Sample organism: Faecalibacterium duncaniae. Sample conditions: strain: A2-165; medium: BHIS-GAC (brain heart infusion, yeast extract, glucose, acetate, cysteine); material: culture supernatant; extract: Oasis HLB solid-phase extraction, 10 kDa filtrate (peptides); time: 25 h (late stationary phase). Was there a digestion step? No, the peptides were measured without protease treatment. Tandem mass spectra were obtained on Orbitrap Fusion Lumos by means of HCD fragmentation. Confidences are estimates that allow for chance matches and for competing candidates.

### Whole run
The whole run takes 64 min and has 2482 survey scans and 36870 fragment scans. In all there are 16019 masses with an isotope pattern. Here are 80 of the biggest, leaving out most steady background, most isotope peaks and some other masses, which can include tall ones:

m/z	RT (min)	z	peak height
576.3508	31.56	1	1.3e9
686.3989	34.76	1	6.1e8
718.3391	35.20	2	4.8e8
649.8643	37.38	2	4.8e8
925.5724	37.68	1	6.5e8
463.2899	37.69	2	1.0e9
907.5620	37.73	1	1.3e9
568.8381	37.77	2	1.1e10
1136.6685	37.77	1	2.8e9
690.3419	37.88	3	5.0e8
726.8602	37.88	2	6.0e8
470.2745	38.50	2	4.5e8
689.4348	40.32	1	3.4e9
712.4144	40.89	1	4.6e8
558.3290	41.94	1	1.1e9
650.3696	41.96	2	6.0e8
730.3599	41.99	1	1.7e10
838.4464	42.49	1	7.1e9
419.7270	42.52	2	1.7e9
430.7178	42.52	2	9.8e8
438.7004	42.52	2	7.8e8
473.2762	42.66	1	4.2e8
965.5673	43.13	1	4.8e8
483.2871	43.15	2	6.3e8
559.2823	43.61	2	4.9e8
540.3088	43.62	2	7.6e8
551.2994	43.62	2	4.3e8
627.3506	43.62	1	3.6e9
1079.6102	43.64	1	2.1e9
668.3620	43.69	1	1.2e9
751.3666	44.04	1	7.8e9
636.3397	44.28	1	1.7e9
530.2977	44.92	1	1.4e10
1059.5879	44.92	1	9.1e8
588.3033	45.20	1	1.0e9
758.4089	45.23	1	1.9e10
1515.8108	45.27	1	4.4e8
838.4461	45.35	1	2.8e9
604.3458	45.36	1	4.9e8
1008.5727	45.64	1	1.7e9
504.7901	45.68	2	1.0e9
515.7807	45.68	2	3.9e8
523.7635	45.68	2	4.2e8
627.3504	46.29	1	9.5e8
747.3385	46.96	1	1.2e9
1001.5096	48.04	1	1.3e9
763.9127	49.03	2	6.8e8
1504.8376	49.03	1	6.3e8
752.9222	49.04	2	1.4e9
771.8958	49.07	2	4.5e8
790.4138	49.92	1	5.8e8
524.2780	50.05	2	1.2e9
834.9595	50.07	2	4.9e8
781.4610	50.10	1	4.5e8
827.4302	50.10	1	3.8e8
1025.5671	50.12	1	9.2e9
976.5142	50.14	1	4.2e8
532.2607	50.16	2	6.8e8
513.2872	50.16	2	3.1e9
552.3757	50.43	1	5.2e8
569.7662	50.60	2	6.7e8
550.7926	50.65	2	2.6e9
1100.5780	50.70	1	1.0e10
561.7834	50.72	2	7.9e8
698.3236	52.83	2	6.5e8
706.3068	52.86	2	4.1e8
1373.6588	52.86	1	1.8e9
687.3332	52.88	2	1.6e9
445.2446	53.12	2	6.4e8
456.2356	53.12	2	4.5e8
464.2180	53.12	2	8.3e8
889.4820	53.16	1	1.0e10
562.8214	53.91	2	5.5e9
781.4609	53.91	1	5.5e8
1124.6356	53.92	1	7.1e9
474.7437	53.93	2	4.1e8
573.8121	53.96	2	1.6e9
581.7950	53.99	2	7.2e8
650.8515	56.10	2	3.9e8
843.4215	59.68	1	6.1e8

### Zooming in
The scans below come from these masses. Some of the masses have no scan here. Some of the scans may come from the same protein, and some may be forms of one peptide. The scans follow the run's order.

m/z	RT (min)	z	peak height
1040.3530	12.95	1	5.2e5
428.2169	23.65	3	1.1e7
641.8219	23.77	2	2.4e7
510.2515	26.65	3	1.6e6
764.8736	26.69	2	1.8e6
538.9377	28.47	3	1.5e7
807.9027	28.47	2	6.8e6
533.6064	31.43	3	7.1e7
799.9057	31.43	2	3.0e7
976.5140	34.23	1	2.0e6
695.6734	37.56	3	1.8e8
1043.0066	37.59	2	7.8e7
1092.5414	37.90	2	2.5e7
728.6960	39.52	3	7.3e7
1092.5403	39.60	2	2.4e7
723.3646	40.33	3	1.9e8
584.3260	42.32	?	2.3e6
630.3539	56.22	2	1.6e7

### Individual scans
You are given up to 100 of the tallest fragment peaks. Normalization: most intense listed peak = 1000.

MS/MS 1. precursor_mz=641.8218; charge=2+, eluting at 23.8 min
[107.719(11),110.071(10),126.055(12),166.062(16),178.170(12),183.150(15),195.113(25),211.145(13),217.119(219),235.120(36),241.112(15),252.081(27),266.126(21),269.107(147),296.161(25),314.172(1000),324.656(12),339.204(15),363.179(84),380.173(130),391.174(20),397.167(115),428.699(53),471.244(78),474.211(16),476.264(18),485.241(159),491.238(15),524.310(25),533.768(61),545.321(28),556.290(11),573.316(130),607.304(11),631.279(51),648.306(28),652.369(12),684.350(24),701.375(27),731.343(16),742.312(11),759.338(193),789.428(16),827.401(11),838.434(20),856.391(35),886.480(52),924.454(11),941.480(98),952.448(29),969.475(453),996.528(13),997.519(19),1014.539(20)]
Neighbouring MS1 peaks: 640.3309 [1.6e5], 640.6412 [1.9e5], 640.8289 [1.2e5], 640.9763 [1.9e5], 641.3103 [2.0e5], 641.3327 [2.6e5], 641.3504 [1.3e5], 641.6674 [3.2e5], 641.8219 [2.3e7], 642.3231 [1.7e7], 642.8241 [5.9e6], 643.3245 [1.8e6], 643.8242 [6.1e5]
Peak identities: 217.119 is y2 +PT, 314.172 is y3 +P, 524.310 is y5 +PL, 652.369 is y6 +Q, 789.428 is y7 +H, 886.480 is y8 +P, 1014.539 is y9 +Q, 269.107 is b2 +MH, 397.167 is b3 +Q, 631.279 is b5 +PH, 759.338 is b6 +Q, 380.173 is b6^2+, 856.391 is b7 +P, 428.699 is b7^2+, 969.475 is b8 +L, 485.241 is b8^2+, 533.768 is b9^2+ +P, 296.161 is y3-H2O, 996.528 is y9-H2O, 997.519 is y9-NH3, 742.312 is b6-NH3, 952.448 is b8-NH3, 241.112 is a2, 731.343 is a6, 941.480 is a8, 183.150 is int(PL-CO), 195.113 is int(PP), 211.145 is int(PL), 235.120 is int(PH), 266.126 is int(HQ), 339.204 is int(QPL), 363.179 is int(HQP), 476.264 is int(HQPL), 491.238 is int(QPHQ), 573.316 is int(PHQPL), 110.071 is H immonium
Interpretation: MHQPHQPLPPT (99%)

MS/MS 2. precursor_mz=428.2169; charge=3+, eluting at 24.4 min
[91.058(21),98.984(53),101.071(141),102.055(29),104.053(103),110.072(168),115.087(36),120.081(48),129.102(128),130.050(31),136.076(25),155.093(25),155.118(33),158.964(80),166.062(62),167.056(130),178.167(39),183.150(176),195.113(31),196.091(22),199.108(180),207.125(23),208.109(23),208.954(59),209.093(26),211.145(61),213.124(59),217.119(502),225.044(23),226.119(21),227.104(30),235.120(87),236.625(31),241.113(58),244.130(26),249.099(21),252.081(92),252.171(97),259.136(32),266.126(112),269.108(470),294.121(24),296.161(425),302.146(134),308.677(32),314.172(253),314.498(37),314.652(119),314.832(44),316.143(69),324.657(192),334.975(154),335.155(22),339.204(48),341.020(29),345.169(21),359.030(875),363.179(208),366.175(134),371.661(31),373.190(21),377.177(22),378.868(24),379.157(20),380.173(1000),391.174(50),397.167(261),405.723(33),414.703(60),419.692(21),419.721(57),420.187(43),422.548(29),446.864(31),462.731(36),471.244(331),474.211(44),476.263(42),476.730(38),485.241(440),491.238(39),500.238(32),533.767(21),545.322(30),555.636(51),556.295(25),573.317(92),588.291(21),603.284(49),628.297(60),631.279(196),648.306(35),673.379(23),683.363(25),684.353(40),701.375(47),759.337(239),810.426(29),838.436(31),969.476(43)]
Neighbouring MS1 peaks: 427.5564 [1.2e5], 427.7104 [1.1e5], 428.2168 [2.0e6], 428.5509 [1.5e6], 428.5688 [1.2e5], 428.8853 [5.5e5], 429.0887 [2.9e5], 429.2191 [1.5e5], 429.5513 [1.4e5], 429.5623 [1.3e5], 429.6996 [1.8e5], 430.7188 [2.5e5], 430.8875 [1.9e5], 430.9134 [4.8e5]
Same neutral mass as scan 1, at another charge. Shared peaks include scan 1's b5, b6, b6^2+, b8, b8^2+, b9^2+, y2 and y3.
Peak identities: 217.119 is y2 +PT, 314.172 is y3 +P, 269.108 is b2 +MH, 397.167 is b3 +Q, 631.279 is b5 +PH, 316.143 is b5^2+, 759.337 is b6 +Q, 380.173 is b6^2+, 969.476 is b8 +PL, 485.241 is b8^2+, 533.767 is b9^2+ +P, 102.055 is y1-H2O, 199.108 is y2-H2O, 296.161 is y3-H2O, 379.157 is b3-H2O, 371.661 is b6-NH3^2+, 419.692 is b7-H2O^2+, 420.187 is b7-NH3^2+, 476.730 is b8-NH3^2+, 241.113 is a2, 603.284 is a5, 183.150 is int(PL-CO), 195.113 is int(PP), 207.125 is int(PH-CO), 211.145 is int(PL), 226.119 is int(QP), 235.120 is int(PH), 266.126 is int(HQ), 339.204 is int(QPL), 363.179 is int(HQP), 476.263 is int(HQPL), 491.238 is int(QPHQ), 500.238 is int(HQPH), 573.317 is int(PHQPL), 101.071 is Q immonium, 104.053 is M immonium, 110.072 is H immonium
Interpretation: MHQPHQPLPPT (95%)

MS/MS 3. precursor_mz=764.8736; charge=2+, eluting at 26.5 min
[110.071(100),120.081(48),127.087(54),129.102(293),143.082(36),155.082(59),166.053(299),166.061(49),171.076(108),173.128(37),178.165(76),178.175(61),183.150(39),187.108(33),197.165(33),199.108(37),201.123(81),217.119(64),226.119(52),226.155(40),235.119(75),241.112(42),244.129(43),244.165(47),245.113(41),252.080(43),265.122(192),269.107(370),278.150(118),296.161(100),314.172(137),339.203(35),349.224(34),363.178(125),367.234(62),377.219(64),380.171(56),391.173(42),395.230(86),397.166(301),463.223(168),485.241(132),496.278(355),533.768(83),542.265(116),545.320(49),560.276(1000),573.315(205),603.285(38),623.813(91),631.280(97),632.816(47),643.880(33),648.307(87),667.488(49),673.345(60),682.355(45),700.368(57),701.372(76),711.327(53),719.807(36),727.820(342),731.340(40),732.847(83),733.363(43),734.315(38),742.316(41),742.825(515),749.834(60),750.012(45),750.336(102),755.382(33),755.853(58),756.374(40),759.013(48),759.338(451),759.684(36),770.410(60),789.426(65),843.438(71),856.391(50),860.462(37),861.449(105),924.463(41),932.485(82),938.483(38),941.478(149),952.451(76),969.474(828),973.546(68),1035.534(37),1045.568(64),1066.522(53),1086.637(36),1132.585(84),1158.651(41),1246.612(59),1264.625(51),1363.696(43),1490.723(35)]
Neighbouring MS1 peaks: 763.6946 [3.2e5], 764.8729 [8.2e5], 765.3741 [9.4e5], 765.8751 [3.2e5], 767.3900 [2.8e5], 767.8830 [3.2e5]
Against scan 1, the neutral mass is about 246.10 Da heavier. The peaks in common include scan 1's b3, b5, b6, b6^2+, b7, b8, b8^2+ and b9^2+. Moved by the same mass: that scan's y2 to 463.223 (y4 here), y3 to 560.276 (y5 here), y5 to 770.410 (y7 here), y7 to 1035.534 (y9 here), y8 to 1132.585 (y10 here).
Peak identities: 166.053 is y1 +M(+15.99), 265.122 is y2 +V, 463.223 is y4 +PT, 560.276 is y5 +P, 770.410 is y7 +PL, 1035.534 is y9 +HQ, 1132.585 is y10 +P, 269.107 is b2 +MH, 397.166 is b3 +Q, 631.280 is b5 +PH, 759.338 is b6 +Q, 380.171 is b6^2+, 856.391 is b7 +P, 969.474 is b8 +L, 485.241 is b8^2+, 1066.522 is b9 +P, 533.768 is b9^2+, 1264.625 is b11 +PT, 632.816 is b11^2+, 1363.696 is b12 +V, 682.355 is b12^2+, 201.123 is y2-CH4SO, 496.278 is y5-CH4SO, 542.265 is y5-H2O, 742.316 is b6-NH3, 952.451 is b8-NH3, 1246.612 is b11-H2O, 623.813 is b11-H2O^2+, 673.345 is b12-H2O^2+, 241.112 is a2, 603.285 is a5, 731.340 is a6, 941.478 is a8, 199.108 is int(PT), 226.119 is int(QP), 235.119 is int(PH), 278.150 is int(PPT-H2O), 296.161 is int(PPT), 339.203 is int(QPL), 363.178 is int(HQP), 395.230 is int(PPTV), 573.315 is int(PHQPL), 110.071 is H immonium
Interpretation: MHQPHQPLPPTVM(+15.99) (99%)

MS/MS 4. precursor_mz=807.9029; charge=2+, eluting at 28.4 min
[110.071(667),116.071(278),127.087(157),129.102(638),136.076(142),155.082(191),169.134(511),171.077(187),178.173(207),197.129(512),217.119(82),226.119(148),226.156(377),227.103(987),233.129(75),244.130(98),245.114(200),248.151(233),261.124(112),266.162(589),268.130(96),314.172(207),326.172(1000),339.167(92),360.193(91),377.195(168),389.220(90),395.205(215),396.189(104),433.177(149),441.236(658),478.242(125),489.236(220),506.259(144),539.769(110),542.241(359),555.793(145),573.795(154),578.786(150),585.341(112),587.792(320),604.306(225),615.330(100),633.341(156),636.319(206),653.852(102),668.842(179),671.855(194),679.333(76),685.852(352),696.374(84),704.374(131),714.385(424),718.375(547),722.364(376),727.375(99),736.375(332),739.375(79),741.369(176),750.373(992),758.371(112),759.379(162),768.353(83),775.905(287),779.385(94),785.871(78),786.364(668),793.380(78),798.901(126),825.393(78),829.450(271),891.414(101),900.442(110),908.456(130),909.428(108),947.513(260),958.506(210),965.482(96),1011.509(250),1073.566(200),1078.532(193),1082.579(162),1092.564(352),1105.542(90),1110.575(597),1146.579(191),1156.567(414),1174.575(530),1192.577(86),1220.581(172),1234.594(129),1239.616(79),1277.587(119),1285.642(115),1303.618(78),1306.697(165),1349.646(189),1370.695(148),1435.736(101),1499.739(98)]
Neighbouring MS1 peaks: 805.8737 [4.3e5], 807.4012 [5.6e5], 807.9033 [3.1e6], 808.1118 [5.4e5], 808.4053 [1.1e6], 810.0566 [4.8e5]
Peak identities: 116.071 is y1 +P, 245.114 is y2 +E, 441.236 is y4 +PV, 829.450 is y7 +PKY, 1073.566 is y9 +PF, 1349.646 is y11 +EM(+15.99), 739.375 is y12^2+ +K, 266.162 is b2 +HK, 395.205 is b3 +E, 542.241 is b4 +M(+15.99), 786.364 is b6 +PF, 1011.509 is b8 +PK, 506.259 is b8^2+, 1174.575 is b9 +Y, 587.792 is b9^2+, 636.319 is b10^2+ +P, 1370.695 is b11 +V, 685.852 is b11^2+, 1499.739 is b12 +E, 750.373 is b12^2+, 227.103 is y2-H2O, 326.172 is y3-H2O, 714.385 is y6-H2O, 958.506 is y8-H2O, 1285.642 is y11-CH4SO, 248.151 is b2-H2O, 377.195 is b3-H2O, 478.242 is b4-CH4SO, 722.364 is b6-CH4SO, 768.353 is b6-H2O, 947.513 is b8-CH4SO, 1110.575 is b9-CH4SO, 1156.567 is b9-H2O, 578.786 is b9-H2O^2+, 1306.697 is b11-CH4SO, 1435.736 is b12-CH4SO, 741.369 is b12-H2O^2+, 758.371 is a6, 1146.579 is a9, 775.905 is prec-CH4SO^2+, 798.901 is prec-H2O^2+, 169.134 is int(PV-CO), 197.129 is int(PV), 226.156 is int(PK), 233.129 is int(YP-CO), 261.124 is int(YP), 360.193 is int(YPV), 389.220 is int(PKY), 489.236 is int(YPVE), 585.341 is int(PKYPV), 633.341 is int(PFPKY), 110.071 is H immonium, 136.076 is Y immonium
Interpretation: HKEM(+15.99)PFPKYPVEP (99%)

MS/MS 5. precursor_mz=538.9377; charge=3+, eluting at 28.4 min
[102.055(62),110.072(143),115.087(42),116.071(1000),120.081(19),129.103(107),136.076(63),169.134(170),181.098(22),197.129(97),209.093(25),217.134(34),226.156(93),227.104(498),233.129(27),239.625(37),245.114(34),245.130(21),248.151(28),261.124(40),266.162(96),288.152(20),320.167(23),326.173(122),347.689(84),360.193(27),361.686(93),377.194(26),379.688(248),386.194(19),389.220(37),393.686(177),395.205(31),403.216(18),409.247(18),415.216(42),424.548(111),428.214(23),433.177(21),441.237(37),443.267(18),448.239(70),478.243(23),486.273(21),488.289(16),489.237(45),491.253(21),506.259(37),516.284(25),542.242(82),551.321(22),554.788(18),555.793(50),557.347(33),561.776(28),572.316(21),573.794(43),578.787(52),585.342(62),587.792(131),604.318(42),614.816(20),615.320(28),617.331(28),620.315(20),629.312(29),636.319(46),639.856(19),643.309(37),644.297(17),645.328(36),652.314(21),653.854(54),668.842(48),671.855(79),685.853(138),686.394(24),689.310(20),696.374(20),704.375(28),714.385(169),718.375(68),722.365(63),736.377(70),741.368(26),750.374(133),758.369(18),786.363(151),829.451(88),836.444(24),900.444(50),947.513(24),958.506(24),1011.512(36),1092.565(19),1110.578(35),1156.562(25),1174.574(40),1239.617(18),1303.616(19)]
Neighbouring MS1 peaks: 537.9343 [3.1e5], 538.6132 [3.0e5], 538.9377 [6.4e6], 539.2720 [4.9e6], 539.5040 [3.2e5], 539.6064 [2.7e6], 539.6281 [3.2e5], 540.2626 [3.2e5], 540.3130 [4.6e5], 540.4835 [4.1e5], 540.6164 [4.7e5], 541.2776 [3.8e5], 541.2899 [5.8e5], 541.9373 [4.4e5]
The same neutral mass as scan 4, in a different charge state and at about the same time. Shared peaks include that scan's b9^2+, b10^2+, b11^2+, b12^2+, y1, y2, y4 and y7.
Peak identities: 116.071 is y1 +P, 245.114 is y2 +E, 441.237 is y4 +PV, 829.451 is y7 +PKY, 266.162 is b2 +HK, 395.205 is b3 +E, 542.242 is b4 +M(+15.99), 786.363 is b6 +PF, 393.686 is b6^2+, 1011.512 is b8 +PK, 506.259 is b8^2+, 1174.574 is b9 +Y, 587.792 is b9^2+, 636.319 is b10^2+ +P, 685.853 is b11^2+ +V, 750.374 is b12^2+ +E, 227.104 is y2-H2O, 326.173 is y3-H2O, 714.385 is y6-H2O, 958.506 is y8-H2O, 248.151 is b2-H2O, 377.194 is b3-H2O, 478.243 is b4-CH4SO, 722.365 is b6-CH4SO, 947.513 is b8-CH4SO, 1110.578 is b9-CH4SO, 1156.562 is b9-H2O, 578.787 is b9-H2O^2+, 741.368 is b12-H2O^2+, 758.369 is a6, 169.134 is int(PV-CO), 197.129 is int(PV), 217.134 is int(PF-CO), 226.156 is int(PK), 233.129 is int(YP-CO), 245.130 is int(PF), 261.124 is int(YP), 360.193 is int(YPV), 389.220 is int(PKY), 486.273 is int(PKYP), 488.289 is int(KYPV), 489.237 is int(YPVE), 585.342 is int(PKYPV), 102.055 is E immonium, 110.072 is H immonium, 120.081 is F immonium, 136.076 is Y immonium
Interpretation: HKEM(+15.99)PFPKYPVEP (99%)

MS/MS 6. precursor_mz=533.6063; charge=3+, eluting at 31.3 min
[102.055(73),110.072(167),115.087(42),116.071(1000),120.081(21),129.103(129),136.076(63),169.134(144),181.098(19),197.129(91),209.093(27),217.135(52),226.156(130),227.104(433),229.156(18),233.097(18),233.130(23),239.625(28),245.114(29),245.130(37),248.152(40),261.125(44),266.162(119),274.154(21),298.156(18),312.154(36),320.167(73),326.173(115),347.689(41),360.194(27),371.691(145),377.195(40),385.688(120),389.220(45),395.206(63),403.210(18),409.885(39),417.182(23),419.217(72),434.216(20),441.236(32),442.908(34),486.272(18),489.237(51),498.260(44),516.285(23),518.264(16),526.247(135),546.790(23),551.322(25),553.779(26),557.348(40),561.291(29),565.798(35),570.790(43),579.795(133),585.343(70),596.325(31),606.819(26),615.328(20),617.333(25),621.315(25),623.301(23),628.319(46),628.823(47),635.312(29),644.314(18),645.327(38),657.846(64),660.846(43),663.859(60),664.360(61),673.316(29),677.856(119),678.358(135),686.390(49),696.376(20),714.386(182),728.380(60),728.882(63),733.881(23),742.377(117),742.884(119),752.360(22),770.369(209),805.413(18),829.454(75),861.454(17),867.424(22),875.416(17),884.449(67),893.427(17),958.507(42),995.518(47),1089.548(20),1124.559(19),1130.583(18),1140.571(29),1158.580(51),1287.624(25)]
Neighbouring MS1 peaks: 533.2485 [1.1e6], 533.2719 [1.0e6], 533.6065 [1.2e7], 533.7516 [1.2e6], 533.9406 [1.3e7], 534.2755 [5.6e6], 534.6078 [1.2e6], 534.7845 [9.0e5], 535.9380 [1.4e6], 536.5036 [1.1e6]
Against scan 4, the neutral mass is about 15.99 Da lighter. The peaks in common include scan 4's b2, b3, y1, y2, y4 and y7. Shifted by that mass, divided by the ion's charge: that scan's b4 to 526.247, b6 to 770.369, b8 to 995.518, b8^2+ to 498.260, b9 to 1158.580.
Peak identities: 116.071 is y1 +P, 245.114 is y2 +E, 441.236 is y4 +PV, 829.454 is y7 +PKY, 266.162 is b2 +HK, 395.206 is b3 +E, 526.247 is b4 +M, 623.301 is b5 +P, 312.154 is b5^2+, 770.369 is b6 +F, 385.688 is b6^2+, 867.424 is b7 +P, 434.216 is b7^2+, 995.518 is b8 +K, 498.260 is b8^2+, 1158.580 is b9 +Y, 579.795 is b9^2+, 628.319 is b10^2+ +P, 677.856 is b11^2+ +V, 742.377 is b12^2+ +E, 227.104 is y2-H2O, 326.173 is y3-H2O, 714.386 is y6-H2O, 958.507 is y8-H2O, 248.152 is b2-H2O, 377.195 is b3-H2O, 752.360 is b6-H2O, 1140.571 is b9-H2O, 570.790 is b9-H2O^2+, 1130.583 is a9, 169.134 is int(PV-CO), 197.129 is int(PV), 217.135 is int(PF-CO), 226.156 is int(PK), 233.130 is int(YP-CO), 245.130 is int(PF), 261.125 is int(YP), 360.194 is int(YPV), 389.220 is int(PKY), 486.272 is int(PKYP), 489.237 is int(YPVE), 585.343 is int(PKYPV), 102.055 is E immonium, 110.072 is H immonium, 120.081 is F immonium, 136.076 is Y immonium, 628.823 is b10^2+ M+1, 678.358 is b11^2+ M+1, 742.884 is b12^2+ M+1
Interpretation: HKEMPFPKYPVEP (99%)

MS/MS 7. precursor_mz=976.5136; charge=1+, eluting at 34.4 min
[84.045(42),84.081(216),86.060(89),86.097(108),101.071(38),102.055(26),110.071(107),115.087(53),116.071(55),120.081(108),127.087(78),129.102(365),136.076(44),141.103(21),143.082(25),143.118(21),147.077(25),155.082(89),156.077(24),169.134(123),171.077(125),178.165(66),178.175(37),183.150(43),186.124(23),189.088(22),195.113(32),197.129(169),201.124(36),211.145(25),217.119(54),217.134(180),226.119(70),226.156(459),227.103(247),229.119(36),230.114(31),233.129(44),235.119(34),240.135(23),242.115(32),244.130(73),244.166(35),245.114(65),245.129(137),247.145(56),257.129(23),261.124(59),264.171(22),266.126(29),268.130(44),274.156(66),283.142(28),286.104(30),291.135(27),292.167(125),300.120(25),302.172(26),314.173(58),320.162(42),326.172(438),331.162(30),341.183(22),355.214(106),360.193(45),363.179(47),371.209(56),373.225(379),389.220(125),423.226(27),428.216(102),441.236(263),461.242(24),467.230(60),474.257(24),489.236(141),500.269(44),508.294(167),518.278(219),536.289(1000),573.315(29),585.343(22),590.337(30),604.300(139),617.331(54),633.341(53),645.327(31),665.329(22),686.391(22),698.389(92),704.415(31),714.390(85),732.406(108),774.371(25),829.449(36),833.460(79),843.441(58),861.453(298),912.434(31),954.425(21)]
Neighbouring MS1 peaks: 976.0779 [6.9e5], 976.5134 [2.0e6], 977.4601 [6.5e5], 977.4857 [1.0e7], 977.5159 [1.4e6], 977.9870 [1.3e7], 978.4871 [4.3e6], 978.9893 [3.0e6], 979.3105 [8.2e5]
Compared with scan 6, the neutral mass is about 622.29 Da lighter. Recurring here: that scan's y1, y2, y4 and y7. Moved by the same mass: that scan's b7 to 245.129 (b2 here), b8 to 373.225 (b3 here), b9 to 536.289 (b4 here).
Peak identities: 116.071 is y1 +P, 245.114 is y2 +E, 441.236 is y4 +PV, 604.300 is y5 +Y, 829.449 is y7 +PK, 245.129 is b2 +FP, 373.225 is b3 +K, 536.289 is b4 +Y, 633.341 is b5 +P, 732.406 is b6 +V, 861.453 is b7 +E, 227.103 is y2-H2O, 326.172 is y3-H2O, 423.226 is y4-H2O, 518.278 is b4-H2O, 843.441 is b7-H2O, 217.134 is a2, 508.294 is a4, 704.415 is a6, 833.460 is a7, 360.193 is int(YPV), 389.220 is int(PKY), 489.236 is int(YPVE), 585.343 is int(PKYPV), 84.045 is E-H2O immonium, 84.081 is K-NH3 immonium, 102.055 is E immonium, 120.081 is F immonium, 136.076 is Y immonium
Interpretation: FPKYPVEP (95%)

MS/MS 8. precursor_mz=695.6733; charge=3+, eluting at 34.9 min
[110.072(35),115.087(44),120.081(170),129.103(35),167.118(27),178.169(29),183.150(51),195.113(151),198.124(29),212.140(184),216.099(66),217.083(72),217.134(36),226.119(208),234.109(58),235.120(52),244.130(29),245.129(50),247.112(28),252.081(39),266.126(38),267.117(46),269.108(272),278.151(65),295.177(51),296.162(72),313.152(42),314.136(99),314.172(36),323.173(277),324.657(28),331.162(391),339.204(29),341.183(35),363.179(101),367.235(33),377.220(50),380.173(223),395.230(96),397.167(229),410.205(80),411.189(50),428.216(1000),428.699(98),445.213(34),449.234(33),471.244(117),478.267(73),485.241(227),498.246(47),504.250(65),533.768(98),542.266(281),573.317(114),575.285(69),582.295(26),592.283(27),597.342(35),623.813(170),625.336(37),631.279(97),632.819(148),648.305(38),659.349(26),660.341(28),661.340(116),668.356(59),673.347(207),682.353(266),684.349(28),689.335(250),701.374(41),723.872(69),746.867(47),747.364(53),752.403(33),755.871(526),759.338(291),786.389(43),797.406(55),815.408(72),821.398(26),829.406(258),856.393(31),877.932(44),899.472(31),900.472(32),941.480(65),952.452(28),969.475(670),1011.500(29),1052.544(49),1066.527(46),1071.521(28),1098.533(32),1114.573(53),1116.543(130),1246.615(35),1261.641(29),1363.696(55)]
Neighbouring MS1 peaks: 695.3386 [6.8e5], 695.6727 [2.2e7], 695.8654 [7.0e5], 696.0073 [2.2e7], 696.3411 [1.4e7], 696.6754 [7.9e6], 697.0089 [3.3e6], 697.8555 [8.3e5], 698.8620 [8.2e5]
Compared with scan 3, the neutral mass is about 556.27 Da heavier. The peaks in common include scan 3's b7, b8, b8^2+, b9, b9^2+, b11^2+, b12 and b12^2+. Moved by the same mass: that scan's y5 to 1116.543 (y10 here).
Peak identities: 234.109 is y2 +QS, 331.162 is y3 +P, 428.216 is y4 +P, 575.285 is y5 +F, 1116.543 is y10, 269.108 is b2 +MH, 397.167 is b3 +Q, 631.279 is b5 +PH, 759.338 is b6 +Q, 380.173 is b6^2+, 856.393 is b7 +P, 428.699 is b7^2+, 969.475 is b8 +L, 485.241 is b8^2+, 1066.527 is b9 +P, 533.768 is b9^2+, 582.295 is b10^2+ +P, 632.819 is b11^2+ +T, 1363.696 is b12 +V, 682.353 is b12^2+, 755.871 is b13^2+ +M(+15.99), 829.406 is b14^2+ +F, 877.932 is b15^2+ +P, 216.099 is y2-H2O, 217.083 is y2-NH3, 313.152 is y3-H2O, 314.136 is y3-NH3, 410.205 is y4-H2O, 411.189 is y4-NH3, 1052.544 is y10-CH4SO, 1098.533 is y10-H2O, 952.452 is b8-NH3, 1246.615 is b11-H2O, 623.813 is b11-H2O^2+, 673.347 is b12-H2O^2+, 746.867 is b13-H2O^2+, 747.364 is b13-NH3^2+, 941.480 is a8, 167.118 is int(PP-CO), 195.113 is int(PP), 198.124 is int(QP-CO), 217.134 is int(FP-CO), 226.119 is int(QP), 235.120 is int(PH), 245.129 is int(FP), 247.112 is int(VM(+15.99)), 266.126 is int(HQ), 278.151 is int(PPT-H2O), 296.162 is int(PPT), 323.173 is int(PPQ), 339.204 is int(QPL), 363.179 is int(HQP), 395.230 is int(PPTV), 445.213 is int(PTVM(+15.99)), 542.266 is int(PPTVM(+15.99)), 573.317 is int(PHQPL), 592.283 is int(PTVM(+15.99)F), 689.335 is int(PPTVM(+15.99)F), 110.072 is H immonium, 120.081 is F immonium
Interpretation: MHQPHQPLPPTVM(+15.99)FPPQS (99%)

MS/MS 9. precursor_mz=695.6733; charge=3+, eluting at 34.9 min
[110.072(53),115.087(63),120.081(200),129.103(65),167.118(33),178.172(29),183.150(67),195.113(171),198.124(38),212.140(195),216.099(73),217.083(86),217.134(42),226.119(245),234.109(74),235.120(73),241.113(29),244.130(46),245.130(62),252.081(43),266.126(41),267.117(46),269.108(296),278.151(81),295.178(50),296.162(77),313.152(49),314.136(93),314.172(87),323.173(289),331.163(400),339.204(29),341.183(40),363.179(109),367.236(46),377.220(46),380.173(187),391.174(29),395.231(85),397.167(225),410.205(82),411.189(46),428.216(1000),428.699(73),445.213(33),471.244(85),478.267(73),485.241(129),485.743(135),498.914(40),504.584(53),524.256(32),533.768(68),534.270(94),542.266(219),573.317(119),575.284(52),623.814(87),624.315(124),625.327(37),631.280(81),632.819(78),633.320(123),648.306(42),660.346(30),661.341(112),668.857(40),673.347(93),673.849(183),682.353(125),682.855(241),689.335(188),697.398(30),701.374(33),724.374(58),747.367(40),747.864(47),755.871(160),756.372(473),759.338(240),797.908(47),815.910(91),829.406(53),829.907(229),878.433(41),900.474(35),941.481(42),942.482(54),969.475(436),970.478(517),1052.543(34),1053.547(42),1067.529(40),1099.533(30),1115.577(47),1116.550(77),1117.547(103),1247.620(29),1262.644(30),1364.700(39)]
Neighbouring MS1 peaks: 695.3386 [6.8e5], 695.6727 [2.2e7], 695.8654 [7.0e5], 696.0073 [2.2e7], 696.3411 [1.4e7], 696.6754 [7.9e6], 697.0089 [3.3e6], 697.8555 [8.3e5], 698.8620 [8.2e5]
Same precursor as scan 8 and at about the same time. The peaks in common include that scan's b12^2+, b13^2+, b14^2+, y2, y3, y4, y5 and y10.
Peak identities: 234.109 is y2 +QS, 331.163 is y3 +P, 428.216 is y4 +P, 575.284 is y5 +F, 1116.550 is y10, 269.108 is b2 +MH, 397.167 is b3 +Q, 631.280 is b5 +PH, 759.338 is b6 +Q, 380.173 is b6^2+, 428.699 is b7^2+ +P, 969.475 is b8 +L, 485.241 is b8^2+, 533.768 is b9^2+ +P, 632.819 is b11^2+ +PT, 682.353 is b12^2+ +V, 755.871 is b13^2+ +M(+15.99), 829.406 is b14^2+ +F, 216.099 is y2-H2O, 217.083 is y2-NH3, 313.152 is y3-H2O, 314.136 is y3-NH3, 410.205 is y4-H2O, 411.189 is y4-NH3, 1052.543 is y10-CH4SO, 623.814 is b11-H2O^2+, 673.347 is b12-H2O^2+, 241.113 is a2, 941.481 is a8, 167.118 is int(PP-CO), 195.113 is int(PP), 198.124 is int(QP-CO), 217.134 is int(FP-CO), 226.119 is int(QP), 235.120 is int(PH), 245.130 is int(FP), 266.126 is int(HQ), 278.151 is int(PPT-H2O), 296.162 is int(PPT), 323.173 is int(PPQ), 339.204 is int(QPL), 363.179 is int(HQP), 395.231 is int(PPTV), 445.213 is int(PTVM(+15.99)), 542.266 is int(PPTVM(+15.99)), 573.317 is int(PHQPL), 689.335 is int(PPTVM(+15.99)F), 110.072 is H immonium, 120.081 is F immonium, 485.743 is b8^2+ M+1, 624.315 is b11-H2O^2+ M+1, 970.478 is b8 M+1, 1053.547 is y10-CH4SO M+1, 1117.547 is y10 M+1
Interpretation: MHQPHQPLPPTVM(+15.99)FPPQS (99%)

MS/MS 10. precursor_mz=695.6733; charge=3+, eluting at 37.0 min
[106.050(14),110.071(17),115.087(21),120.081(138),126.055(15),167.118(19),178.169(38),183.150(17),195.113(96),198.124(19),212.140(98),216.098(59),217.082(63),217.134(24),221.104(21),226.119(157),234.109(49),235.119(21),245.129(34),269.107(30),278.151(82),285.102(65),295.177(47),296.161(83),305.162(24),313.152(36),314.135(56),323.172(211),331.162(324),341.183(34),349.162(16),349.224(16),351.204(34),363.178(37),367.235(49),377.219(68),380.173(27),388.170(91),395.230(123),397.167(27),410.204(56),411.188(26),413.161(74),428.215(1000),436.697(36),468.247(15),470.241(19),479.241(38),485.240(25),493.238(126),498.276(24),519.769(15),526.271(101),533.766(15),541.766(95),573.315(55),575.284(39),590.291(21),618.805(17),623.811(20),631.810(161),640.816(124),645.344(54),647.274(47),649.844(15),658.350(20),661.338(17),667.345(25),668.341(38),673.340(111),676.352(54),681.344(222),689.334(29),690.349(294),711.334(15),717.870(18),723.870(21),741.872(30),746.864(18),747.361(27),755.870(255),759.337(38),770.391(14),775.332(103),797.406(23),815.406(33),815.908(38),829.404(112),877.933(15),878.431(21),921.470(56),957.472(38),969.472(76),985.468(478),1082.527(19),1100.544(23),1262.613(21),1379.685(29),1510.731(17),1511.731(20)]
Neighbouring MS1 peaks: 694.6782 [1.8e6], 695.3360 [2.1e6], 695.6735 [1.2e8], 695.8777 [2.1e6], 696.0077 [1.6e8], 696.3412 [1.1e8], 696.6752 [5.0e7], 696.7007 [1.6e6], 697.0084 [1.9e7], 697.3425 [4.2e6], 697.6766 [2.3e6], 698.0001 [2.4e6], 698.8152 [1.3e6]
Same precursor as scan 8, but 2 min later. A modification may sit on another residue here, which would move the fragments between the two sites. Recurring here: scan 8's b13^2+, b14^2+, b15^2+, y2, y3, y4 and y5.
Peak identities: 106.050 is y1 +S, 234.109 is y2 +Q, 331.162 is y3 +P, 428.215 is y4 +P, 575.284 is y5 +F, 1100.544 is y10, 285.102 is b2 +M(+15.99)H, 413.161 is b3 +Q, 647.274 is b5 +PH, 775.332 is b6 +Q, 388.170 is b6^2+, 436.697 is b7^2+ +P, 985.468 is b8 +L, 493.238 is b8^2+, 1082.527 is b9 +P, 541.766 is b9^2+, 590.291 is b10^2+ +P, 640.816 is b11^2+ +T, 1379.685 is b12 +V, 690.349 is b12^2+, 1510.731 is b13 +M, 755.870 is b13^2+, 829.404 is b14^2+ +F, 877.933 is b15^2+ +P, 216.098 is y2-H2O, 217.082 is y2-NH3, 313.152 is y3-H2O, 314.135 is y3-NH3, 410.204 is y4-H2O, 411.188 is y4-NH3, 221.104 is b2-CH4SO, 349.162 is b3-CH4SO, 711.334 is b6-CH4SO, 921.470 is b8-CH4SO, 1262.613 is b11-H2O, 631.810 is b11-H2O^2+, 681.344 is b12-H2O^2+, 746.864 is b13-H2O^2+, 747.361 is b13-NH3^2+, 957.472 is a8, 167.118 is int(PP-CO), 195.113 is int(PP), 198.124 is int(QP-CO), 217.134 is int(FP-CO), 226.119 is int(QP), 235.119 is int(PH), 245.129 is int(FP), 278.151 is int(PPT-H2O), 296.161 is int(PPT), 323.172 is int(PPQ), 363.178 is int(HQP), 395.230 is int(PPTV), 470.241 is int(FPPQ), 526.271 is int(PPTVM), 573.315 is int(PHQPL), 673.340 is int(PPTVMF), 110.071 is H immonium, 120.081 is F immonium, 878.431 is b15^2+ M+1, 1511.731 is b13 M+1
Interpretation: M(+15.99)HQPHQPLPPTVMFPPQS (95%)

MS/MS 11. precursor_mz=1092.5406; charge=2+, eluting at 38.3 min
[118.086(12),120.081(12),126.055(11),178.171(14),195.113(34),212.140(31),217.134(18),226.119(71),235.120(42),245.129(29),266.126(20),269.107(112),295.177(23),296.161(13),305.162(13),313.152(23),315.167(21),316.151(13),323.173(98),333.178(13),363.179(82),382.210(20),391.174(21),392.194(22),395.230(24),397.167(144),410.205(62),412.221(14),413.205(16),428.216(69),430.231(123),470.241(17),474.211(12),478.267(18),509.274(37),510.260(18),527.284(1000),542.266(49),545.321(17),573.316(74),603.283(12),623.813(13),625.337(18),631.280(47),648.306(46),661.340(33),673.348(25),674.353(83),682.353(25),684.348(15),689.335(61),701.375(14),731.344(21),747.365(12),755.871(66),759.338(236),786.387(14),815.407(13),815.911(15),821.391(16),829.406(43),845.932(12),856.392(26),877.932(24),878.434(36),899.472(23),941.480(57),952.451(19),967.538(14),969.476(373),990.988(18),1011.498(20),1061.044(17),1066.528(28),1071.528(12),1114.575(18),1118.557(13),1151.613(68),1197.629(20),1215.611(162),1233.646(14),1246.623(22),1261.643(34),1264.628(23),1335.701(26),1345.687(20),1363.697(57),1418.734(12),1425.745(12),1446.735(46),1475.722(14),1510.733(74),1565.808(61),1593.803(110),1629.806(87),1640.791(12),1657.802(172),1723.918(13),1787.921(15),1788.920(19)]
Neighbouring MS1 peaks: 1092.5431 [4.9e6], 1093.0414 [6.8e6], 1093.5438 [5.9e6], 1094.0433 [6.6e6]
Compared with scan 8, this peptide measures about 99.07 Da heavier. Recurring here: scan 8's b7, b8, b9, b12, b12^2+, b13^2+, b14^2+ and b15^2+. Shifted by that mass: scan 8's y2 to 333.178 (y3 here), y3 to 430.231 (y4 here), y4 to 527.284 (y5 here), y5 to 674.353 (y6 here), y10 to 1215.611 (y11 here).
Peak identities: 118.086 is y1 +V, 333.178 is y3 +QS, 430.231 is y4 +P, 527.284 is y5 +P, 674.353 is y6 +F, 821.391 is y7 +M(+15.99), 1118.557 is y10 +PTV, 1215.611 is y11 +P, 1425.745 is y13 +PL, 845.932 is y15^2+ +HQ, 1787.921 is y16 +P, 269.107 is b2 +MH, 397.167 is b3 +Q, 631.280 is b5 +PH, 759.338 is b6 +Q, 856.392 is b7 +P, 969.476 is b8 +L, 1066.528 is b9 +P, 1264.628 is b11 +PT, 1363.697 is b12 +V, 682.353 is b12^2+, 1510.733 is b13 +M(+15.99), 755.871 is b13^2+, 1657.802 is b14 +F, 829.406 is b14^2+, 877.932 is b15^2+ +P, 315.167 is y3-H2O, 316.151 is y3-NH3, 412.221 is y4-H2O, 413.205 is y4-NH3, 509.274 is y5-H2O, 510.260 is y5-NH3, 1151.613 is y11-CH4SO, 1723.918 is y16-CH4SO, 952.451 is b8-NH3, 1246.623 is b11-H2O, 623.813 is b11-H2O^2+, 1345.687 is b12-H2O, 673.348 is b12-H2O^2+, 1446.735 is b13-CH4SO, 747.365 is b13-NH3^2+, 1593.803 is b14-CH4SO, 1640.791 is b14-NH3, 603.283 is a5, 731.344 is a6, 941.480 is a8, 1335.701 is a12, 1629.806 is a14, 195.113 is int(PP), 217.134 is int(FP-CO), 226.119 is int(QP), 235.120 is int(PH), 245.129 is int(FP), 266.126 is int(HQ), 296.161 is int(PPT), 313.152 is int(PQS), 323.173 is int(PPQ), 363.179 is int(HQP), 395.230 is int(PPTV), 410.205 is int(PPQS), 470.241 is int(FPPQ), 542.266 is int(PPTVM(+15.99)), 573.316 is int(PHQPL), 689.335 is int(PPTVM(+15.99)F), 120.081 is F immonium, 878.434 is b15^2+ M+1, 1788.920 is y16 M+1
Interpretation: MHQPHQPLPPTVM(+15.99)FPPQSV (99%)

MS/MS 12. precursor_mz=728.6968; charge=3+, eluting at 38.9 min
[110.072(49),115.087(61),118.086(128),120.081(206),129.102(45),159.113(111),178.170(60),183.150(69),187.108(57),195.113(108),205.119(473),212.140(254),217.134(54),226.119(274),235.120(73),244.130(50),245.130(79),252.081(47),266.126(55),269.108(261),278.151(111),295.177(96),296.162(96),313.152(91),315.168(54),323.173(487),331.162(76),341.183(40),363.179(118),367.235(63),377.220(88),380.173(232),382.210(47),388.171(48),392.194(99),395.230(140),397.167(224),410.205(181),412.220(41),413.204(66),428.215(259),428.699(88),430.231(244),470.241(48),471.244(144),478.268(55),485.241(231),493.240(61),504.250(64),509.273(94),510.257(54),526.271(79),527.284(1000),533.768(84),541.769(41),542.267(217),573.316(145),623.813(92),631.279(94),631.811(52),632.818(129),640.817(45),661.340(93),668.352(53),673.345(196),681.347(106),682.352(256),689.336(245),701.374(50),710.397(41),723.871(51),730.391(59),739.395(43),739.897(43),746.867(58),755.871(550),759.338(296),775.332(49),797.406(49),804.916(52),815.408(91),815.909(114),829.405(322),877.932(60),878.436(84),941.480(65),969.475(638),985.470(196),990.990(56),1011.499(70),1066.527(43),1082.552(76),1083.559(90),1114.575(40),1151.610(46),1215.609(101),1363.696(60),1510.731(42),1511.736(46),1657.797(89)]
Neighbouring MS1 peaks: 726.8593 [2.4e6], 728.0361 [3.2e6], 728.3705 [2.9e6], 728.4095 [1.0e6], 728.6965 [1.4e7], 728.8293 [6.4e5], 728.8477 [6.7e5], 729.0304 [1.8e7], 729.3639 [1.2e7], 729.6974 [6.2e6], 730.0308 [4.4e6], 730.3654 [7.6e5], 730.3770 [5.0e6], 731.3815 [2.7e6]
Same neutral mass as scan 11, at another charge. Recurring here: that scan's b13^2+, b14, b14^2+, b15^2+, y1, y4, y5 and y11.
Peak identities: 118.086 is y1 +V, 205.119 is y2 +S, 430.231 is y4 +PQ, 527.284 is y5 +P, 1215.609 is y11, 269.108 is b2 +MH, 397.167 is b3 +Q, 631.279 is b5 +PH, 759.338 is b6 +Q, 380.173 is b6^2+, 428.699 is b7^2+ +P, 969.475 is b8 +L, 485.241 is b8^2+, 1066.527 is b9 +P, 533.768 is b9^2+, 632.818 is b11^2+ +PT, 1363.696 is b12 +V, 682.352 is b12^2+, 1510.731 is b13 +M(+15.99), 755.871 is b13^2+, 1657.797 is b14 +F, 829.405 is b14^2+, 877.932 is b15^2+ +P, 187.108 is y2-H2O, 315.168 is y3-H2O, 412.220 is y4-H2O, 413.204 is y4-NH3, 509.273 is y5-H2O, 510.257 is y5-NH3, 1151.610 is y11-CH4SO, 623.813 is b11-H2O^2+, 673.345 is b12-H2O^2+, 746.867 is b13-H2O^2+, 941.480 is a8, 195.113 is int(PP), 217.134 is int(FP-CO), 226.119 is int(QP), 235.120 is int(PH), 245.130 is int(FP), 266.126 is int(HQ), 278.151 is int(PPT-H2O), 296.162 is int(PPT), 313.152 is int(PQS), 323.173 is int(PPQ), 363.179 is int(HQP), 395.230 is int(PPTV), 410.205 is int(PPQS), 470.241 is int(FPPQ), 542.267 is int(PPTVM(+15.99)), 573.316 is int(PHQPL), 689.336 is int(PPTVM(+15.99)F), 110.072 is H immonium, 120.081 is F immonium, 878.436 is b15^2+ M+1, 1511.736 is b13 M+1
Interpretation: MHQPHQPLPPTVM(+15.99)FPPQSV (99%)

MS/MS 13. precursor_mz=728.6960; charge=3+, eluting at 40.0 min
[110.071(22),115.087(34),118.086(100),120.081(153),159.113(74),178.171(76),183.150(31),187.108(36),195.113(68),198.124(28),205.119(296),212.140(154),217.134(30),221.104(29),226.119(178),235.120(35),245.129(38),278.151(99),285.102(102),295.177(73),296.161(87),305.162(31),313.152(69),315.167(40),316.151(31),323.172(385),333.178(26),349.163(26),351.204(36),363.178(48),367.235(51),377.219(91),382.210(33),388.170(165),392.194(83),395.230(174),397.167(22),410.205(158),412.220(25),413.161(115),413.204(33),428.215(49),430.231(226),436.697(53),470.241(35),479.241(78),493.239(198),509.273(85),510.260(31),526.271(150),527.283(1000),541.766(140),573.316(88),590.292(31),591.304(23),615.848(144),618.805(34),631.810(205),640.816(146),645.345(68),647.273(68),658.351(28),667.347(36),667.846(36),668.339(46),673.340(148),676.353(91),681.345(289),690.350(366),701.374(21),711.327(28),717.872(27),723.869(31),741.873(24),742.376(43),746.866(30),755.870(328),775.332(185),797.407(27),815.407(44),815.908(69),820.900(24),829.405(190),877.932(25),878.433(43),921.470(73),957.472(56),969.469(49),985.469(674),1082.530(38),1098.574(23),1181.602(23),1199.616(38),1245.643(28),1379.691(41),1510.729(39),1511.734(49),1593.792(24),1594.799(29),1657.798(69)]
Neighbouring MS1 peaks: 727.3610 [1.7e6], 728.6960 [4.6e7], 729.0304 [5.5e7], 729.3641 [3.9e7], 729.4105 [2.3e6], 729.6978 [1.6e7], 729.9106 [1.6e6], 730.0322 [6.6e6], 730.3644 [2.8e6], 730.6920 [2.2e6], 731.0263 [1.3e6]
The same neutral mass as scan 11, at another charge, but 2 min later. A modification may sit on another residue here, which would move the fragments between the two sites. The peaks in common include that scan's b13^2+, b14, b14^2+, b15^2+, y1, y3, y4 and y5.
Peak identities: 118.086 is y1 +V, 205.119 is y2 +S, 333.178 is y3 +Q, 430.231 is y4 +P, 527.283 is y5 +P, 1199.616 is y11, 285.102 is b2 +M(+15.99)H, 413.161 is b3 +Q, 647.273 is b5 +PH, 775.332 is b6 +Q, 388.170 is b6^2+, 436.697 is b7^2+ +P, 985.469 is b8 +L, 493.239 is b8^2+, 1082.530 is b9 +P, 541.766 is b9^2+, 590.292 is b10^2+ +P, 640.816 is b11^2+ +T, 1379.691 is b12 +V, 690.350 is b12^2+, 1510.729 is b13 +M, 755.870 is b13^2+, 1657.798 is b14 +F, 829.405 is b14^2+, 877.932 is b15^2+ +P, 187.108 is y2-H2O, 315.167 is y3-H2O, 316.151 is y3-NH3, 412.220 is y4-H2O, 413.204 is y4-NH3, 509.273 is y5-H2O, 510.260 is y5-NH3, 1181.602 is y11-H2O, 221.104 is b2-CH4SO, 349.163 is b3-CH4SO, 921.470 is b8-CH4SO, 631.810 is b11-H2O^2+, 681.345 is b12-H2O^2+, 746.866 is b13-H2O^2+, 957.472 is a8, 195.113 is int(PP), 198.124 is int(QP-CO), 217.134 is int(FP-CO), 226.119 is int(QP), 235.120 is int(PH), 245.129 is int(FP), 278.151 is int(PPT-H2O), 296.161 is int(PPT), 313.152 is int(PQS), 323.172 is int(PPQ), 363.178 is int(HQP), 395.230 is int(PPTV), 410.205 is int(PPQS), 470.241 is int(FPPQ), 526.271 is int(PPTVM), 573.316 is int(PHQPL), 673.340 is int(PPTVMF), 110.071 is H immonium, 120.081 is F immonium, 878.433 is b15^2+ M+1, 1511.734 is b13 M+1
Interpretation: M(+15.99)HQPHQPLPPTVMFPPQSV (98%)

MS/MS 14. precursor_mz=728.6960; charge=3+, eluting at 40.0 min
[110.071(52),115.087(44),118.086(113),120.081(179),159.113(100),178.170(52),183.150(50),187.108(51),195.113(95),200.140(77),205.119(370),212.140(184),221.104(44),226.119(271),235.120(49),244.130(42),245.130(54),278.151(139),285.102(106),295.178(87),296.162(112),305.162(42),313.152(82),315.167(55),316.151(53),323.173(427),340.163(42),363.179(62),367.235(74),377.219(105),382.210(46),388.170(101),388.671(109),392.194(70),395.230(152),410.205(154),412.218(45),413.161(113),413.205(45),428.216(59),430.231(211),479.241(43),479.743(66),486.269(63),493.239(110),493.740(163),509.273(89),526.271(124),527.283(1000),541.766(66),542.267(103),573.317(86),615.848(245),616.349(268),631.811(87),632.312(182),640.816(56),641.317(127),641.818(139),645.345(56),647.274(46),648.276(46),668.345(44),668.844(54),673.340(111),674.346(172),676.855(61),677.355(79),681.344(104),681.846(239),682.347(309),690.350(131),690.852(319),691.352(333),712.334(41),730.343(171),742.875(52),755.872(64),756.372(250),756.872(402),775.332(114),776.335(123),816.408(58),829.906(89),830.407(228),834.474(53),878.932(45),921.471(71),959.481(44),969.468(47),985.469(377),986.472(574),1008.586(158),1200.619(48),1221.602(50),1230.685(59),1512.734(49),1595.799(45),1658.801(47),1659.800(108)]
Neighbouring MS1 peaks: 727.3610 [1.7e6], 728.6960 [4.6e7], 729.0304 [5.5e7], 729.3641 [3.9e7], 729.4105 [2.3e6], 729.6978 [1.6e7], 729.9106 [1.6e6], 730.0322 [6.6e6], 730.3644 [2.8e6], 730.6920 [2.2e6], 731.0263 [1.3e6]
Same precursor as scan 13 and at about the same time. Shared peaks include that scan's b9^2+, b11^2+, b12^2+, b13^2+, y1, y2, y4 and y5.
Peak identities: 118.086 is y1 +V, 205.119 is y2 +S, 430.231 is y4 +PQ, 527.283 is y5 +P, 285.102 is b2 +M(+15.99)H, 413.161 is b3 +Q, 647.274 is b5 +PH, 775.332 is b6 +Q, 388.170 is b6^2+, 985.469 is b8 +PL, 493.239 is b8^2+, 541.766 is b9^2+ +P, 640.816 is b11^2+ +PT, 690.350 is b12^2+ +V, 755.872 is b13^2+ +M, 187.108 is y2-H2O, 315.167 is y3-H2O, 316.151 is y3-NH3, 412.218 is y4-H2O, 413.205 is y4-NH3, 509.273 is y5-H2O, 221.104 is b2-CH4SO, 921.471 is b8-CH4SO, 631.811 is b11-H2O^2+, 681.344 is b12-H2O^2+, 278.151 is int(PPT-H2O), 296.162 is int(PPT), 313.152 is int(PQS), 323.173 is int(PPQ), 363.179 is int(HQP), 395.230 is int(PPTV), 410.205 is int(PPQS), 526.271 is int(PPTVM), 573.317 is int(PHQPL), 673.340 is int(PPTVMF), 110.071 is H immonium, 120.081 is F immonium
Interpretation: M(+15.99)HQPHQPLPPTVMFPPQSV (98%)

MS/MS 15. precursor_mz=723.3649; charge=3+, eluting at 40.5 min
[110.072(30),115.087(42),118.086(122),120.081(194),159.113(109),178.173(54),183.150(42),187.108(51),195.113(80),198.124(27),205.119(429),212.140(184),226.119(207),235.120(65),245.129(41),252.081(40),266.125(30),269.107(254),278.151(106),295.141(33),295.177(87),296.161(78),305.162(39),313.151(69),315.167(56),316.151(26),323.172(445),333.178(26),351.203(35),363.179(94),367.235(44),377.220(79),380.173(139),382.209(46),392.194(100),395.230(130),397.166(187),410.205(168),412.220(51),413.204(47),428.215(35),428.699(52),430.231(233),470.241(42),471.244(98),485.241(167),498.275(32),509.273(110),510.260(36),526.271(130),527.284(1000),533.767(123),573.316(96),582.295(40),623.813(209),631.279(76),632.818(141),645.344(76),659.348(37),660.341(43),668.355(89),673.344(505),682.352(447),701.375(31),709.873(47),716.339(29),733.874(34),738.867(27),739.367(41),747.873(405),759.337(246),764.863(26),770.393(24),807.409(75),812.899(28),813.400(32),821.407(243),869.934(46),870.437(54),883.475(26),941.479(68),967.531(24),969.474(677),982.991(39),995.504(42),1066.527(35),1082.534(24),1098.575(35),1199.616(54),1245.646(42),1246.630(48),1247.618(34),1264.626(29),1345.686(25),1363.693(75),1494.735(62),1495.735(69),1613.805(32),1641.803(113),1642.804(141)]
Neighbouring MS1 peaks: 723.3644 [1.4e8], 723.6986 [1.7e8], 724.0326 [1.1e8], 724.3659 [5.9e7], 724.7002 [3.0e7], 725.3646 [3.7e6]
Against scan 13, the neutral mass is about 15.99 Da lighter. Recurring here: scan 13's y1, y2, y3, y4, y5 and y11. Moved by the same mass, divided by the ion's charge: that scan's b2 to 269.107, b3 to 397.166, b5 to 631.279, b6 to 759.337, b6^2+ to 380.173.
Peak identities: 118.086 is y1 +V, 205.119 is y2 +S, 333.178 is y3 +Q, 430.231 is y4 +P, 527.284 is y5 +P, 1199.616 is y11, 269.107 is b2 +MH, 397.166 is b3 +Q, 631.279 is b5 +PH, 759.337 is b6 +Q, 380.173 is b6^2+, 428.699 is b7^2+ +P, 969.474 is b8 +L, 485.241 is b8^2+, 1066.527 is b9 +P, 533.767 is b9^2+, 582.295 is b10^2+ +P, 1264.626 is b11 +T, 632.818 is b11^2+, 1363.693 is b12 +V, 682.352 is b12^2+, 1494.735 is b13 +M, 747.873 is b13^2+, 1641.803 is b14 +F, 821.407 is b14^2+, 869.934 is b15^2+ +P, 187.108 is y2-H2O, 315.167 is y3-H2O, 316.151 is y3-NH3, 412.220 is y4-H2O, 413.204 is y4-NH3, 509.273 is y5-H2O, 510.260 is y5-NH3, 623.813 is b11-H2O^2+, 1345.686 is b12-H2O, 673.344 is b12-H2O^2+, 738.867 is b13-H2O^2+, 739.367 is b13-NH3^2+, 812.899 is b14-NH3^2+, 941.479 is a8, 1613.805 is a14, 195.113 is int(PP), 198.124 is int(QP-CO), 226.119 is int(QP), 235.120 is int(PH), 245.129 is int(FP), 266.125 is int(HQ), 278.151 is int(PPT-H2O), 295.141 is int(PQS-H2O), 296.161 is int(PPT), 313.151 is int(PQS), 323.172 is int(PPQ), 363.179 is int(HQP), 395.230 is int(PPTV), 410.205 is int(PPQS), 470.241 is int(FPPQ), 526.271 is int(PPTVM), 573.316 is int(PHQPL), 110.072 is H immonium, 120.081 is F immonium, 813.400 is b14-NH3^2+ M+1, 870.437 is b15^2+ M+1, 1495.735 is b13 M+1, 1642.804 is b14 M+1
Interpretation: MHQPHQPLPPTVMFPPQSV (99%)

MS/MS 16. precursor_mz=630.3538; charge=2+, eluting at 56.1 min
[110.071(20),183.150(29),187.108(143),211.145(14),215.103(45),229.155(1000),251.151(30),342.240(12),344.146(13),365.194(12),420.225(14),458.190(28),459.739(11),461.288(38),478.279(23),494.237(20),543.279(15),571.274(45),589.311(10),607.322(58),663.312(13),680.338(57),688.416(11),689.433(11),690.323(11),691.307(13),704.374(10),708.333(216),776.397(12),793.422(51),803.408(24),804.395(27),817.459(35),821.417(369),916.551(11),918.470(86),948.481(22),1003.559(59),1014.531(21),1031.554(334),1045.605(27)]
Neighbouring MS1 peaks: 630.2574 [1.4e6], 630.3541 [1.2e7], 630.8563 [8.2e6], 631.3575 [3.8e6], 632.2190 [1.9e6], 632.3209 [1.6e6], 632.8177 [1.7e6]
Peak identities: 229.155 is y2 +PL, 342.240 is y3 +L, 689.433 is y6 +HLP, 1045.605 is y9 +ENL, 215.103 is b2 +DV, 344.146 is b3 +E, 458.190 is b4 +N, 571.274 is b5 +L, 708.333 is b6 +H, 821.417 is b7 +L, 918.470 is b8 +P, 459.739 is b8^2+, 1031.554 is b9 +L, 211.145 is y2-H2O, 690.323 is b6-H2O, 691.307 is b6-NH3, 803.408 is b7-H2O, 804.395 is b7-NH3, 1014.531 is b9-NH3, 187.108 is a2, 543.279 is a5, 680.338 is a6, 793.422 is a7, 1003.559 is a9, 251.151 is int(LH), 365.194 is int(NLH), 461.288 is int(LHLP), 478.279 is int(NLHL), 494.237 is int(ENLH), 110.071 is H immonium
Interpretation: DVENLHLPLPL (99%)

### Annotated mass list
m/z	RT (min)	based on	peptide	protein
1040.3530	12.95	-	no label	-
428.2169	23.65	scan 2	MHQPHQPLPPT	CSN2 of Bos taurus, a contaminant
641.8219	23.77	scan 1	MHQPHQPLPPT	CSN2 of Bos taurus, a contaminant
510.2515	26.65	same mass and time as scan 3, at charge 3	MHQPHQPLPPTVM(+15.99)	CSN2 of Bos taurus, a contaminant
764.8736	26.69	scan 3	MHQPHQPLPPTVM(+15.99)	CSN2 of Bos taurus, a contaminant
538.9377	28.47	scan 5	HKEM(+15.99)PFPKYPVEP	CSN2 of Bos taurus, a contaminant
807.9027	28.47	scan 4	HKEM(+15.99)PFPKYPVEP	CSN2 of Bos taurus, a contaminant
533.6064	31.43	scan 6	HKEMPFPKYPVEP	CSN2 of Bos taurus, a contaminant
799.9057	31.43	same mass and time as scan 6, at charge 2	HKEMPFPKYPVEP	CSN2 of Bos taurus, a contaminant
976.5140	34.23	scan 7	FPKYPVEP	CSN2 of Bos taurus, a contaminant
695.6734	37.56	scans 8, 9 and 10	MHQPHQPLPPTVM(+15.99)FPPQS	CSN2 of Bos taurus, a contaminant
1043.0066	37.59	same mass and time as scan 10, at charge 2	M(+15.99)HQPHQPLPPTVMFPPQS	CSN2 of Bos taurus, a contaminant
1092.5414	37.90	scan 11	MHQPHQPLPPTVM(+15.99)FPPQSV	CSN2 of Bos taurus, a contaminant
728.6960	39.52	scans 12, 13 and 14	MHQPHQPLPPTVM(+15.99)FPPQSV	CSN2 of Bos taurus, a contaminant
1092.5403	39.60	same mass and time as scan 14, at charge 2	M(+15.99)HQPHQPLPPTVMFPPQSV	CSN2 of Bos taurus, a contaminant
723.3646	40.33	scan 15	MHQPHQPLPPTVMFPPQSV	CSN2 of Bos taurus, a contaminant
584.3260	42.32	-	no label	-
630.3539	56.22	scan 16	DVENLHLPLPL	CSN2 of Bos taurus, a contaminant

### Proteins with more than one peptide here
- Scans 1, 2, 3, 4, 5, 6, 7, 8, 9, 10, 11, 12, 13, 14, 15 and 16: 7 peptides of Beta-casein (CSN2, P02666, Bos taurus), a common contaminant. These scans cover residues 121-133, 144-154 and 159-177 of its 224 residues.